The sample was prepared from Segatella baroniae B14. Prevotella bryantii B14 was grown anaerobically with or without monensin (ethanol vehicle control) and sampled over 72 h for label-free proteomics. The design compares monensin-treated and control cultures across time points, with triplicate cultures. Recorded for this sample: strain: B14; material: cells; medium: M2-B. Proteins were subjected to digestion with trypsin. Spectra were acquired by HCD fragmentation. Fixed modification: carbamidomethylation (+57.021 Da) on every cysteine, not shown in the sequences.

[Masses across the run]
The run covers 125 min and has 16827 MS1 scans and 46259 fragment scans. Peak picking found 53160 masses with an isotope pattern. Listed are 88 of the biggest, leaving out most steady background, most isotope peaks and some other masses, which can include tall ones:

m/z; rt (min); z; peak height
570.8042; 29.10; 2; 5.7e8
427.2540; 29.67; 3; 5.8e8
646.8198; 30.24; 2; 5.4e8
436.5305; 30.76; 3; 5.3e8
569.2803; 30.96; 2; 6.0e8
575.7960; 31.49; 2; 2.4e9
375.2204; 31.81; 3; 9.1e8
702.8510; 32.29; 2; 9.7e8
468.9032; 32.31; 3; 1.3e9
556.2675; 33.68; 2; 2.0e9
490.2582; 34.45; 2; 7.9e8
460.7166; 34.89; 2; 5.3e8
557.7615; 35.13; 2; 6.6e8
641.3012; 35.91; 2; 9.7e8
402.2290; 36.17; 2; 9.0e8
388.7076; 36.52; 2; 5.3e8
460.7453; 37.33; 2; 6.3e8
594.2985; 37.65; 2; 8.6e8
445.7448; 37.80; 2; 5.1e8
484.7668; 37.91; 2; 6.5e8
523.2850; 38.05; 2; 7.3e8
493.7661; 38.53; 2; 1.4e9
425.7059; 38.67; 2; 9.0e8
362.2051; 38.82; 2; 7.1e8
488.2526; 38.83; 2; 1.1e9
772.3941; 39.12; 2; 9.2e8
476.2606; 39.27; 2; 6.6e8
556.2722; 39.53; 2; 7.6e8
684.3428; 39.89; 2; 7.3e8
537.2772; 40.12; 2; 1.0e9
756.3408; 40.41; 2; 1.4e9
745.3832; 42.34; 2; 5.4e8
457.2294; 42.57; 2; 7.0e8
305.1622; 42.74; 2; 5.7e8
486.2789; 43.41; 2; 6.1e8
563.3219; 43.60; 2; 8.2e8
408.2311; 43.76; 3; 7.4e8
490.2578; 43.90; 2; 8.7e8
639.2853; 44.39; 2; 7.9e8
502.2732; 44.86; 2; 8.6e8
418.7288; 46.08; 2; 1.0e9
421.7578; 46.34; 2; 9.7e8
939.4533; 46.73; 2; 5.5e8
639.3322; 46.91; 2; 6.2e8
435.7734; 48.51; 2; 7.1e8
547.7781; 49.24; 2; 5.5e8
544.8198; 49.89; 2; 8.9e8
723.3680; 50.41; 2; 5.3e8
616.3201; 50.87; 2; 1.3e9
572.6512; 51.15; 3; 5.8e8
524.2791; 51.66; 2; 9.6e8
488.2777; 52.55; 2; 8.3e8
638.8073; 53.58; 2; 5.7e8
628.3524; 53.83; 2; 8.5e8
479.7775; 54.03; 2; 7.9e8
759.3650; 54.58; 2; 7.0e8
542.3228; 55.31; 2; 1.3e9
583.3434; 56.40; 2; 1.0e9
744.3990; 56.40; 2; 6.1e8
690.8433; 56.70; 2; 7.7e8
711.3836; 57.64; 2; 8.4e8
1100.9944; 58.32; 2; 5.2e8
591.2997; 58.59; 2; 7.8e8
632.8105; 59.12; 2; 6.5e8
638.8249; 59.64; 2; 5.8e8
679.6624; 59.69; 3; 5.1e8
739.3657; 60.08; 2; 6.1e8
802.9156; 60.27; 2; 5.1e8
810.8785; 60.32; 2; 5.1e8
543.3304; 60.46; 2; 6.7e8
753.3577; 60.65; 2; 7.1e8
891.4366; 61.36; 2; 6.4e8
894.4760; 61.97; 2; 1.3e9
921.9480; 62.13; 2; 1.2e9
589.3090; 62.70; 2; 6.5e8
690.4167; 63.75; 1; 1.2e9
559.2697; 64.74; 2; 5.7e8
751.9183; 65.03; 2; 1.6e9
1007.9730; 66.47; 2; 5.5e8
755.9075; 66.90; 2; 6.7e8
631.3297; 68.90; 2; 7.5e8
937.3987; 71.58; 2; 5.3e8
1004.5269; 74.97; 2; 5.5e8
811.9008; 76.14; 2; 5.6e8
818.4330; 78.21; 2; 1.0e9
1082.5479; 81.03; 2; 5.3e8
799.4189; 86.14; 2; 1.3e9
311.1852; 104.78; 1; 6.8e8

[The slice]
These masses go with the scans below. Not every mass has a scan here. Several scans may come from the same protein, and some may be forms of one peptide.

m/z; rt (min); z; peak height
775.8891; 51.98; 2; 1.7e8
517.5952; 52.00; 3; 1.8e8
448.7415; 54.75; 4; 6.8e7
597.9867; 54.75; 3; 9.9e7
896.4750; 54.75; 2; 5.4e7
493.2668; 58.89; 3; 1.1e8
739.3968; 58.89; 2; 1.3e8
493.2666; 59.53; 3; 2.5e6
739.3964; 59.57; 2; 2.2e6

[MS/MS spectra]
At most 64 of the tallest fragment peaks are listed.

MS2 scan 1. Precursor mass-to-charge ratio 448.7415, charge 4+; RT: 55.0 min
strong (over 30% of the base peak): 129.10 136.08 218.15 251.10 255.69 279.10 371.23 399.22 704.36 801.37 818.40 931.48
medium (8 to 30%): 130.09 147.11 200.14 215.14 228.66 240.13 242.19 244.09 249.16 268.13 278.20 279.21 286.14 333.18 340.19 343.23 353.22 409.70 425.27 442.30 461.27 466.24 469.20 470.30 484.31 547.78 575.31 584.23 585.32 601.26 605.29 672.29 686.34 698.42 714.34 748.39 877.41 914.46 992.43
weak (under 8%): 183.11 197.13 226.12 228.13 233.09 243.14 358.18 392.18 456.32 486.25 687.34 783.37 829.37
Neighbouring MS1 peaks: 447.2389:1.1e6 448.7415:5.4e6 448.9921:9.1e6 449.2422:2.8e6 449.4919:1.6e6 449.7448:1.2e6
Interpreted peaks: 147.11 -> y1 +K | 218.15 -> y2 +A | 333.18 -> y3 +D | 461.27 -> y4 +K | 575.31 -> y5 +N | 704.36 -> y6 +E | 818.40 -> y7 +N | 409.70 -> y7^2 | 931.48 -> y8 +L | 466.24 -> y8^2 | 547.78 -> y9^2 +Y | 605.29 -> y10^2 +D | 242.19 -> b2 +IK | 371.23 -> b3 +E | 484.31 -> b4 +L | 129.10 -> y1-H2O | 130.09 -> y1-NH3 | 200.14 -> y2-H2O | 686.34 -> y6-H2O | 801.37 -> y7-NH3 | 914.46 -> y8-NH3 | 353.22 -> b3-H2O | 343.23 -> a3 | 456.32 -> a4 | 228.13 -> int LN | 244.09 -> int NE | 251.10 -> int DY-CO | 279.10 -> int DY | 392.18 -> int DYL | 470.30 -> int KELV | 136.08 -> Imm-Y
Sequence: IKELVDYLNENKDAK - 99%
From: Major outer membrane protein OmpA (PBR_1963, D8DWD3, Segatella baroniae)

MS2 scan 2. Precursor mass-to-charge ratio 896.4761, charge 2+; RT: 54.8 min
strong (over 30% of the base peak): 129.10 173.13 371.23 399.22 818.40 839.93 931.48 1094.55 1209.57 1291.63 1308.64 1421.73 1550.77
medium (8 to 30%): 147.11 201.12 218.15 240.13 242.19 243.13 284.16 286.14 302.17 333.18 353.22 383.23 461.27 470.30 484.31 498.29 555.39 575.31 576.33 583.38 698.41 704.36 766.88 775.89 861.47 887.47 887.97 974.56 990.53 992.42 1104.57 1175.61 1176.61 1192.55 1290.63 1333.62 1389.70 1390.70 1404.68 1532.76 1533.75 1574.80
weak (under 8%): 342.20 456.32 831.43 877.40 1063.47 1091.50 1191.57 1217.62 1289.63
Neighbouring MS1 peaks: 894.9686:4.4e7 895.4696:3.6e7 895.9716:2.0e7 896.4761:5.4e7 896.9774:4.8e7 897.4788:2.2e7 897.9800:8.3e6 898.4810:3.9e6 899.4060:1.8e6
Same neutral mass as scan 1, at another charge and at about the same time. The peaks in common include scan 1's y1, y2, y3, y4, y5, y6, y7 and y8.
Interpreted peaks: 147.11 -> y1 +K | 218.15 -> y2 +A | 333.18 -> y3 +D | 461.27 -> y4 +K | 575.31 -> y5 +N | 704.36 -> y6 +E | 818.40 -> y7 +N | 931.48 -> y8 +L | 1094.55 -> y9 +Y | 1209.57 -> y10 +D | 1308.64 -> y11 +V | 1421.73 -> y12 +L | 1550.77 -> y13 +E | 775.89 -> y13^2 | 839.93 -> y14^2 +K | 242.19 -> b2 +IK | 371.23 -> b3 +E | 484.31 -> b4 +L | 583.38 -> b5 +V | 698.41 -> b6 +D | 861.47 -> b7 +Y | 1574.80 -> b13 | 129.10 -> y1-H2O | 201.12 -> y2-NH3 | 1191.57 -> y10-H2O | 1192.55 -> y10-NH3 | 1290.63 -> y11-H2O | 1532.76 -> y13-H2O | 1533.75 -> y13-NH3 | 766.88 -> y13-H2O^2 | 831.43 -> y14-NH3^2 | 353.22 -> b3-H2O | 456.32 -> a4 | 555.39 -> a5 | 887.47 -> p-H2O^2 | 887.97 -> p-NH3^2 | 243.13 -> int EL | 342.20 -> int ELV | 470.30 -> int KELV | 1291.63 -> y11-H2O M+1
Sequence: IKELVDYLNENKDAK - 99%
From: Major outer membrane protein OmpA (PBR_1963, D8DWD3, Segatella baroniae)

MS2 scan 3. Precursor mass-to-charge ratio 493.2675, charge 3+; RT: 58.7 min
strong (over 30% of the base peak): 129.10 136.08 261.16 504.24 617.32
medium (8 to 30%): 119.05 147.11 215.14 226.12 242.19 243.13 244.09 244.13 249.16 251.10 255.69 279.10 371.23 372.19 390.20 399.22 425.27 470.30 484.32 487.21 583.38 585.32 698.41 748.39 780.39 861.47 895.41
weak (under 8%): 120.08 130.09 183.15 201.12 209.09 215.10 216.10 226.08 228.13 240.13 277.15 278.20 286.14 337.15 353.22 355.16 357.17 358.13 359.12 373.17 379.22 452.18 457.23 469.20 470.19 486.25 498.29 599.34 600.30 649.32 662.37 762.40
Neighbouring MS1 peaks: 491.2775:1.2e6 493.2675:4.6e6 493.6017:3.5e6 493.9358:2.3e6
Relative to scan 1, the neutral mass is about 314.16 Da lighter. Recurring here: scan 1's b2, b3, b4 and y1. Moved by the same mass: scan 1's y5 to 261.16 (y2 here), y6 to 390.20 (y3 here), y7 to 504.24 (y4 here), y8 to 617.32 (y5 here).
Interpreted peaks: 147.11 -> y1 +K | 261.16 -> y2 +N | 390.20 -> y3 +E | 504.24 -> y4 +N | 617.32 -> y5 +L | 780.39 -> y6 +Y | 895.41 -> y7 +D | 242.19 -> b2 +IK | 371.23 -> b3 +E | 484.32 -> b4 +L | 583.38 -> b5 +V | 698.41 -> b6 +D | 861.47 -> b7 +Y | 129.10 -> y1-H2O | 130.09 -> y1-NH3 | 244.13 -> y2-NH3 | 372.19 -> y3-H2O | 373.17 -> y3-NH3 | 487.21 -> y4-NH3 | 600.30 -> y5-NH3 | 353.22 -> b3-H2O | 215.10 -> int VD | 215.14 -> int EL-CO | 216.10 -> int NE-CO | 226.08 -> int NE-H2O | 228.13 -> int LN | 243.13 -> int EL | 244.09 -> int NE | 249.16 -> int YL-CO | 251.10 -> int DY-CO | 277.15 -> int YL | 279.10 -> int DY | 358.13 -> int NEN | 457.23 -> int ELVD | 470.30 -> int KELV | 136.08 -> Imm-Y
Sequence: IKELVDYLNENK - 99%
From: Major outer membrane protein OmpA (PBR_1963, D8DWD3, Segatella baroniae)

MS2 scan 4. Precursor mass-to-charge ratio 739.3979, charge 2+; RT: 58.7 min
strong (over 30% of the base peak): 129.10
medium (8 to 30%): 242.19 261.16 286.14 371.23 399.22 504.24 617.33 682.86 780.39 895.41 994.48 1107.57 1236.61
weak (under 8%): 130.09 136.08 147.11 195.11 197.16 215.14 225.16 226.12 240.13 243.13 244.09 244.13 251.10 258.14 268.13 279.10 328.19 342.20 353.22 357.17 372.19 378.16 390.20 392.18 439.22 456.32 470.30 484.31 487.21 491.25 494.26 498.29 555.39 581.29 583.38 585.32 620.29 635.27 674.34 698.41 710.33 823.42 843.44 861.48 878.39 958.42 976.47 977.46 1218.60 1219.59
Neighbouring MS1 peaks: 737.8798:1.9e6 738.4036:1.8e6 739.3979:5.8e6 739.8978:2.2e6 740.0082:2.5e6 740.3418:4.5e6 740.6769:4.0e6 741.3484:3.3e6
The same neutral mass as scan 3, at another charge and at about the same time. Recurring here: that scan's b6, y1, y2, y3, y4, y5, y6 and y7.
Interpreted peaks: 147.11 -> y1 +K | 261.16 -> y2 +N | 390.20 -> y3 +E | 504.24 -> y4 +N | 617.33 -> y5 +L | 780.39 -> y6 +Y | 895.41 -> y7 +D | 994.48 -> y8 +V | 1107.57 -> y9 +L | 1236.61 -> y10 +E | 682.86 -> y11^2 +K | 242.19 -> b2 +IK | 371.23 -> b3 +E | 484.31 -> b4 +L | 583.38 -> b5 +V | 698.41 -> b6 +D | 129.10 -> y1-H2O | 130.09 -> y1-NH3 | 244.13 -> y2-NH3 | 372.19 -> y3-H2O | 487.21 -> y4-NH3 | 878.39 -> y7-NH3 | 976.47 -> y8-H2O | 977.46 -> y8-NH3 | 1218.60 -> y10-H2O | 1219.59 -> y10-NH3 | 674.34 -> y11-NH3^2 | 225.16 -> b2-NH3 | 353.22 -> b3-H2O | 456.32 -> a4 | 555.39 -> a5 | 215.14 -> int EL-CO | 240.13 -> int KE-H2O | 243.13 -> int EL | 244.09 -> int NE | 251.10 -> int DY-CO | 258.14 -> int KE | 279.10 -> int DY | 328.19 -> int LVD | 342.20 -> int ELV | 378.16 -> int VDY | 392.18 -> int DYL | 470.30 -> int KELV | 136.08 -> Imm-Y
Sequence: IKELVDYLNENK - 99%
From: Major outer membrane protein OmpA (PBR_1963, D8DWD3, Segatella baroniae)

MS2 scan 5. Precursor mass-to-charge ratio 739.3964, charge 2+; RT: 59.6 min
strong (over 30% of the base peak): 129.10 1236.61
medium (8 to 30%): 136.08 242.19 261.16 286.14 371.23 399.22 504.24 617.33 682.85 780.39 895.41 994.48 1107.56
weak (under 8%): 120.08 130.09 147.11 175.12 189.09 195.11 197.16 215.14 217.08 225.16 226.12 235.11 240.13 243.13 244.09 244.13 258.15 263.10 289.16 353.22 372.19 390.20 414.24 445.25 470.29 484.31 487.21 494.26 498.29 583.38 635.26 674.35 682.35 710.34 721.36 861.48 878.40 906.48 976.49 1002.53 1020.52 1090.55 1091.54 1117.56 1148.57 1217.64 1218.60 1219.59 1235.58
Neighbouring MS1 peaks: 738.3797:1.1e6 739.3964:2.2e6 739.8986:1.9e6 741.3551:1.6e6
Same neutral mass as scan 3, at another charge. Recurring here: that scan's b5, y1, y2, y3, y4, y5, y6 and y7.
Interpreted peaks: 147.11 -> y1 +K | 261.16 -> y2 +N | 390.20 -> y3 +E | 504.24 -> y4 +N | 617.33 -> y5 +L | 780.39 -> y6 +Y | 895.41 -> y7 +D | 994.48 -> y8 +V | 1107.56 -> y9 +L | 1236.61 -> y10 +E | 682.85 -> y11^2 +K | 242.19 -> b2 +IK | 371.23 -> b3 +E | 484.31 -> b4 +L | 583.38 -> b5 +V | 1217.64 -> b10 | 129.10 -> y1-H2O | 130.09 -> y1-NH3 | 244.13 -> y2-NH3 | 372.19 -> y3-H2O | 487.21 -> y4-NH3 | 1218.60 -> y10-H2O | 1219.59 -> y10-NH3 | 225.16 -> b2-NH3 | 353.22 -> b3-H2O | 215.14 -> int EL-CO | 240.13 -> int KE-H2O | 243.13 -> int EL | 244.09 -> int NE | 258.15 -> int KE | 470.29 -> int KELV | 136.08 -> Imm-Y
Sequence: IKELVDYLNENK - 99%
From: Major outer membrane protein OmpA (PBR_1963, D8DWD3, Segatella baroniae)

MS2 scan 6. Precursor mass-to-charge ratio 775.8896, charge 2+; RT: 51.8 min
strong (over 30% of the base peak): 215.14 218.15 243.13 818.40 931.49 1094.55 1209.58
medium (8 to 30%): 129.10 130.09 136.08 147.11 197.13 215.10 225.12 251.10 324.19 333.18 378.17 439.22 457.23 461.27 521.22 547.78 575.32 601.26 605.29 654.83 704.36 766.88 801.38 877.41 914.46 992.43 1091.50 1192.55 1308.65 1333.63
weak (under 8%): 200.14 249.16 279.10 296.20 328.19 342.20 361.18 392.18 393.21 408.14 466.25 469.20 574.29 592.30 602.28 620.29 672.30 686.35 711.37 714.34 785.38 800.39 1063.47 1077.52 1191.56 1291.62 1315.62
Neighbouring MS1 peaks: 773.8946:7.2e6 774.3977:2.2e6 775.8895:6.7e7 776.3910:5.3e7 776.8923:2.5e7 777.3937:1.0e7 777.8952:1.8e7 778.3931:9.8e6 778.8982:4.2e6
Compared with scan 1, the neutral mass is about 241.17 Da lighter. Shared peaks include scan 1's y4, y5, y6, y7, y8, y8^2, y9^2 and y10^2. Moved by the same mass: scan 1's b4 to 243.13 (b2 here).
Interpreted peaks: 147.11 -> y1 +K | 218.15 -> y2 +A | 333.18 -> y3 +D | 461.27 -> y4 +K | 575.32 -> y5 +N | 704.36 -> y6 +E | 818.40 -> y7 +N | 931.49 -> y8 +L | 466.25 -> y8^2 | 1094.55 -> y9 +Y | 547.78 -> y9^2 | 1209.58 -> y10 +D | 605.29 -> y10^2 | 1308.65 -> y11 +V | 654.83 -> y11^2 | 711.37 -> y12^2 +L | 243.13 -> b2 +EL | 342.20 -> b3 +V | 457.23 -> b4 +D | 620.29 -> b5 +Y | 1333.63 -> b11 | 129.10 -> y1-H2O | 130.09 -> y1-NH3 | 200.14 -> y2-H2O | 686.35 -> y6-H2O | 800.39 -> y7-H2O | 801.38 -> y7-NH3 | 914.46 -> y8-NH3 | 1077.52 -> y9-NH3 | 1191.56 -> y10-H2O | 1192.55 -> y10-NH3 | 1291.62 -> y11-NH3 | 225.12 -> b2-H2O | 324.19 -> b3-H2O | 439.22 -> b4-H2O | 602.28 -> b5-H2O | 1315.62 -> b11-H2O | 215.14 -> a2 | 592.30 -> a5 | 766.88 -> p-H2O^2 | 215.10 -> int VD | 251.10 -> int DY-CO | 279.10 -> int DY | 328.19 -> int LVD | 378.17 -> int VDY | 392.18 -> int DYL | 136.08 -> Imm-Y
Sequence: ELVDYLNENKDAK - 99%
From: Major outer membrane protein OmpA (PBR_1963, D8DWD3, Segatella baroniae)

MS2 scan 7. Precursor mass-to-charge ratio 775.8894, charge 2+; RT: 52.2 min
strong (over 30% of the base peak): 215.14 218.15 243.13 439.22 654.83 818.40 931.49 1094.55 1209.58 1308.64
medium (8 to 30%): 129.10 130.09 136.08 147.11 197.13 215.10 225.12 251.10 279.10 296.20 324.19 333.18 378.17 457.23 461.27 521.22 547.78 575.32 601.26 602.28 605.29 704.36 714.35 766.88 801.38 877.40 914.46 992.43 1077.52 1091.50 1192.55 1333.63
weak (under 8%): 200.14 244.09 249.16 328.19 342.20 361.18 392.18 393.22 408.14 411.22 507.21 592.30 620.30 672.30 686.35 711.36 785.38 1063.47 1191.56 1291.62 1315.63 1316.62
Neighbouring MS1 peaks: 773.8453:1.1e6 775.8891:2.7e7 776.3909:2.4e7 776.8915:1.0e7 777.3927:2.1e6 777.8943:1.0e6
The same precursor as scan 6 and at about the same time. Recurring here: scan 6's y8, y9, y9^2, y10, y10^2, y11, y11^2 and y12^2.
Interpreted peaks: 147.11 -> y1 +K | 218.15 -> y2 +A | 333.18 -> y3 +D | 461.27 -> y4 +K | 575.32 -> y5 +N | 704.36 -> y6 +E | 818.40 -> y7 +N | 931.49 -> y8 +L | 1094.55 -> y9 +Y | 547.78 -> y9^2 | 1209.58 -> y10 +D | 605.29 -> y10^2 | 1308.64 -> y11 +V | 654.83 -> y11^2 | 711.36 -> y12^2 +L | 243.13 -> b2 +EL | 342.20 -> b3 +V | 457.23 -> b4 +D | 620.30 -> b5 +Y | 1333.63 -> b11 | 129.10 -> y1-H2O | 130.09 -> y1-NH3 | 200.14 -> y2-H2O | 686.35 -> y6-H2O | 801.38 -> y7-NH3 | 914.46 -> y8-NH3 | 1077.52 -> y9-NH3 | 1191.56 -> y10-H2O | 1192.55 -> y10-NH3 | 1291.62 -> y11-NH3 | 225.12 -> b2-H2O | 324.19 -> b3-H2O | 439.22 -> b4-H2O | 602.28 -> b5-H2O | 1315.63 -> b11-H2O | 215.14 -> a2 | 592.30 -> a5 | 766.88 -> p-H2O^2 | 215.10 -> int VD | 244.09 -> int NE | 251.10 -> int DY-CO | 279.10 -> int DY | 328.19 -> int LVD | 378.17 -> int VDY | 392.18 -> int DYL | 136.08 -> Imm-Y
Sequence: ELVDYLNENKDAK - 99%
From: Major outer membrane protein OmpA (PBR_1963, D8DWD3, Segatella baroniae)

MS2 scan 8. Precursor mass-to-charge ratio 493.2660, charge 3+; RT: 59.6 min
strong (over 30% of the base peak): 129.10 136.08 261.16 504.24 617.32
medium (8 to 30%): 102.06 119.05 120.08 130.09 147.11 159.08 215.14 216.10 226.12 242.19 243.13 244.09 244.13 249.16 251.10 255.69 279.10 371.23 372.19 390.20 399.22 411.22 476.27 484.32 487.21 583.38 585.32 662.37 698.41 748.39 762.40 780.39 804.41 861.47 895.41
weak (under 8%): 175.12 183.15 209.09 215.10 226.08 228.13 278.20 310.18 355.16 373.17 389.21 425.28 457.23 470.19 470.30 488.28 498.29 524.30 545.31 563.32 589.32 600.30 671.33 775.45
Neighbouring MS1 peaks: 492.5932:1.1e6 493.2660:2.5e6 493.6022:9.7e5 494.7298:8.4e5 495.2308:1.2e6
Same neutral mass as scan 5, at another charge and at about the same time. Shared peaks include scan 5's b5, y1, y2, y3, y4, y5, y6 and y7.
Interpreted peaks: 147.11 -> y1 +K | 261.16 -> y2 +N | 390.20 -> y3 +E | 504.24 -> y4 +N | 617.32 -> y5 +L | 780.39 -> y6 +Y | 895.41 -> y7 +D | 242.19 -> b2 +IK | 371.23 -> b3 +E | 484.32 -> b4 +L | 583.38 -> b5 +V | 698.41 -> b6 +D | 861.47 -> b7 +Y | 129.10 -> y1-H2O | 130.09 -> y1-NH3 | 244.13 -> y2-NH3 | 372.19 -> y3-H2O | 373.17 -> y3-NH3 | 487.21 -> y4-NH3 | 600.30 -> y5-NH3 | 215.10 -> int VD | 215.14 -> int EL-CO | 216.10 -> int NE-CO | 226.08 -> int NE-H2O | 228.13 -> int LN | 243.13 -> int EL | 244.09 -> int NE | 251.10 -> int DY-CO | 279.10 -> int DY | 457.23 -> int ELVD | 102.06 -> Imm-E | 136.08 -> Imm-Y
Sequence: IKELVDYLNENK - 99%
From: Major outer membrane protein OmpA (PBR_1963, D8DWD3, Segatella baroniae)

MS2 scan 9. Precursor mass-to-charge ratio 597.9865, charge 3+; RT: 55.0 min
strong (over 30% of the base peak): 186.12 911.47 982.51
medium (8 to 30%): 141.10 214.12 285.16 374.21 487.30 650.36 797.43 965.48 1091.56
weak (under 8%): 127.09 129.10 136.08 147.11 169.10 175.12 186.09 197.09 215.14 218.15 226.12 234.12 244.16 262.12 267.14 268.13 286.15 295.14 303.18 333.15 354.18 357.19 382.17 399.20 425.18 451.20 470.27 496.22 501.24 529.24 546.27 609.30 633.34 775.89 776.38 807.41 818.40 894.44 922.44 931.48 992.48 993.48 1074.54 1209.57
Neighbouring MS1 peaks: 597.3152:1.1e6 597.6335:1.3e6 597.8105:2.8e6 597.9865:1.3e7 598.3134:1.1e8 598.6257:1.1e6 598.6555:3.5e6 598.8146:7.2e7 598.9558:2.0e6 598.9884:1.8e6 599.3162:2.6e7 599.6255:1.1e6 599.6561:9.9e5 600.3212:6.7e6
The same neutral mass as scan 2, at another charge and at about the same time. Recurring here: that scan's y1, y2, y7, y8, y10 and y13^2.
Interpreted peaks: 147.11 -> y1 +K | 218.15 -> y2 +A | 818.40 -> y7 | 931.48 -> y8 +L | 1209.57 -> y10 +DY | 775.89 -> y13^2 +ELV | 129.10 -> y1-H2O | 136.08 -> Imm-Y | 776.38 -> y13^2 M+1
Sequence: IKELVDYLNENKDAK - 90%
From: Major outer membrane protein OmpA (PBR_1963, D8DWD3, Segatella baroniae)
Apparently also in the isolation window: NVANFYIAQR/2 at m/z 598.31, with 175.12 -> y1 | 214.12 -> b2 | 285.16 -> b3 | 303.18 -> y2 | 374.21 -> y3 | 399.20 -> b4 | 487.30 -> y4 | 546.27 -> b5 | 650.36 -> y5 | 797.43 -> y6 | 911.47 -> y7 | 982.51 -> y8

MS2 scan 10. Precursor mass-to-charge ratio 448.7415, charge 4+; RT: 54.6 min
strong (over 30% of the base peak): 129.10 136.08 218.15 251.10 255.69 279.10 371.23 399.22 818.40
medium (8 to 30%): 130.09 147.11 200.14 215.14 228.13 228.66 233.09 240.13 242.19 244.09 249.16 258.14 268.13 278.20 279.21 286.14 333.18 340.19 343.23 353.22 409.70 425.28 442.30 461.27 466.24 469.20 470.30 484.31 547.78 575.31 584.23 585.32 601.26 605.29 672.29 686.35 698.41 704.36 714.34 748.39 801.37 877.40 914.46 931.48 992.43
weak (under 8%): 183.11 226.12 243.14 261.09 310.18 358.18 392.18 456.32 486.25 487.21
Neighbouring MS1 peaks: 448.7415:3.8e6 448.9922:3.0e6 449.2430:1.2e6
Same precursor as scan 1 and at about the same time. Shared peaks include that scan's y5, y6, y7, y7^2, y8, y8^2, y9^2 and y10^2.
Interpreted peaks: 147.11 -> y1 +K | 218.15 -> y2 +A | 333.18 -> y3 +D | 461.27 -> y4 +K | 575.31 -> y5 +N | 704.36 -> y6 +E | 818.40 -> y7 +N | 409.70 -> y7^2 | 931.48 -> y8 +L | 466.24 -> y8^2 | 547.78 -> y9^2 +Y | 605.29 -> y10^2 +D | 242.19 -> b2 +IK | 371.23 -> b3 +E | 484.31 -> b4 +L | 129.10 -> y1-H2O | 130.09 -> y1-NH3 | 200.14 -> y2-H2O | 686.35 -> y6-H2O | 801.37 -> y7-NH3 | 914.46 -> y8-NH3 | 353.22 -> b3-H2O | 343.23 -> a3 | 456.32 -> a4 | 228.13 -> int LN | 240.13 -> int KE-H2O | 244.09 -> int NE | 251.10 -> int DY-CO | 258.14 -> int KE | 279.10 -> int DY | 392.18 -> int DYL | 470.30 -> int KELV | 136.08 -> Imm-Y
Sequence: IKELVDYLNENKDAK - 99%
From: Major outer membrane protein OmpA (PBR_1963, D8DWD3, Segatella baroniae)

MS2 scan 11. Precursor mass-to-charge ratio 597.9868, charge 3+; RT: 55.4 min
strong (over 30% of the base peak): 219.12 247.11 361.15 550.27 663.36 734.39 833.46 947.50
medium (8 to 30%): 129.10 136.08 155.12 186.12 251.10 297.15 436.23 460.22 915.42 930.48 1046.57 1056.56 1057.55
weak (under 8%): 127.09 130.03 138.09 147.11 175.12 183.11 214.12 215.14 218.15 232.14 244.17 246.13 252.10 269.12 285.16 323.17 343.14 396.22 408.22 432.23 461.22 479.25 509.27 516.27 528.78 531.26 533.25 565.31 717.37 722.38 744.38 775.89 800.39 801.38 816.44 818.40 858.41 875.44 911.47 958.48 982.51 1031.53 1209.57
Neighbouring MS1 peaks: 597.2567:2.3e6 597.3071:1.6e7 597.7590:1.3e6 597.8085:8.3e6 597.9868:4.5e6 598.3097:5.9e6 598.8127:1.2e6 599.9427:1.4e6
The same precursor as scan 9 and at about the same time. Recurring here: scan 9's y1, y2, y7, y10 and y13^2.
Interpreted peaks: 147.11 -> y1 +K | 218.15 -> y2 +A | 818.40 -> y7 | 1209.57 -> y10 +DYL | 775.89 -> y13^2 +ELV | 129.10 -> y1-H2O | 800.39 -> y7-H2O | 801.38 -> y7-NH3 | 136.08 -> Imm-Y
Sequence: IKELVDYLNENKDAK - 90%
From: Major outer membrane protein OmpA (PBR_1963, D8DWD3, Segatella baroniae)
Apparently also in the isolation window: M[+15.9949]VNVAINGFGR/2 at m/z 597.31, with 175.12 -> y1 | 232.14 -> y2 | 247.11 -> b2 | 361.15 -> b3 | 436.23 -> y4 | 460.22 -> b4 | 531.26 -> b5 | 550.27 -> y5 | 663.36 -> y6 | 734.39 -> y7 | 833.46 -> y8 | 947.50 -> y9 | 1046.57 -> y10

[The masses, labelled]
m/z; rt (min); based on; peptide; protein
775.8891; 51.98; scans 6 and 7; ELVDYLNENKDAK; Major outer membrane protein OmpA (D8DWD3)
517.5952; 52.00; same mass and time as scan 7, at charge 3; ELVDYLNENKDAK; Major outer membrane protein OmpA (D8DWD3)
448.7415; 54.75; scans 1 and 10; IKELVDYLNENKDAK; Major outer membrane protein OmpA (D8DWD3)
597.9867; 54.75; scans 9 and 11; IKELVDYLNENKDAK; Major outer membrane protein OmpA (D8DWD3)
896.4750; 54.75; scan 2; IKELVDYLNENKDAK; Major outer membrane protein OmpA (D8DWD3)
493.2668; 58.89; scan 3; IKELVDYLNENK; Major outer membrane protein OmpA (D8DWD3)
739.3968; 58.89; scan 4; IKELVDYLNENK; Major outer membrane protein OmpA (D8DWD3)
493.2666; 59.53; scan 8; IKELVDYLNENK; Major outer membrane protein OmpA (D8DWD3)
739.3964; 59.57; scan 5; IKELVDYLNENK; Major outer membrane protein OmpA (D8DWD3)

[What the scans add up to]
- Scans 1, 2, 3, 4, 5, 6, 7, 8, 9, 10 and 11: 3 peptides of Major outer membrane protein OmpA (PBR_1963, D8DWD3, Segatella baroniae). These scans cover residues 290-304 of its 373 residues.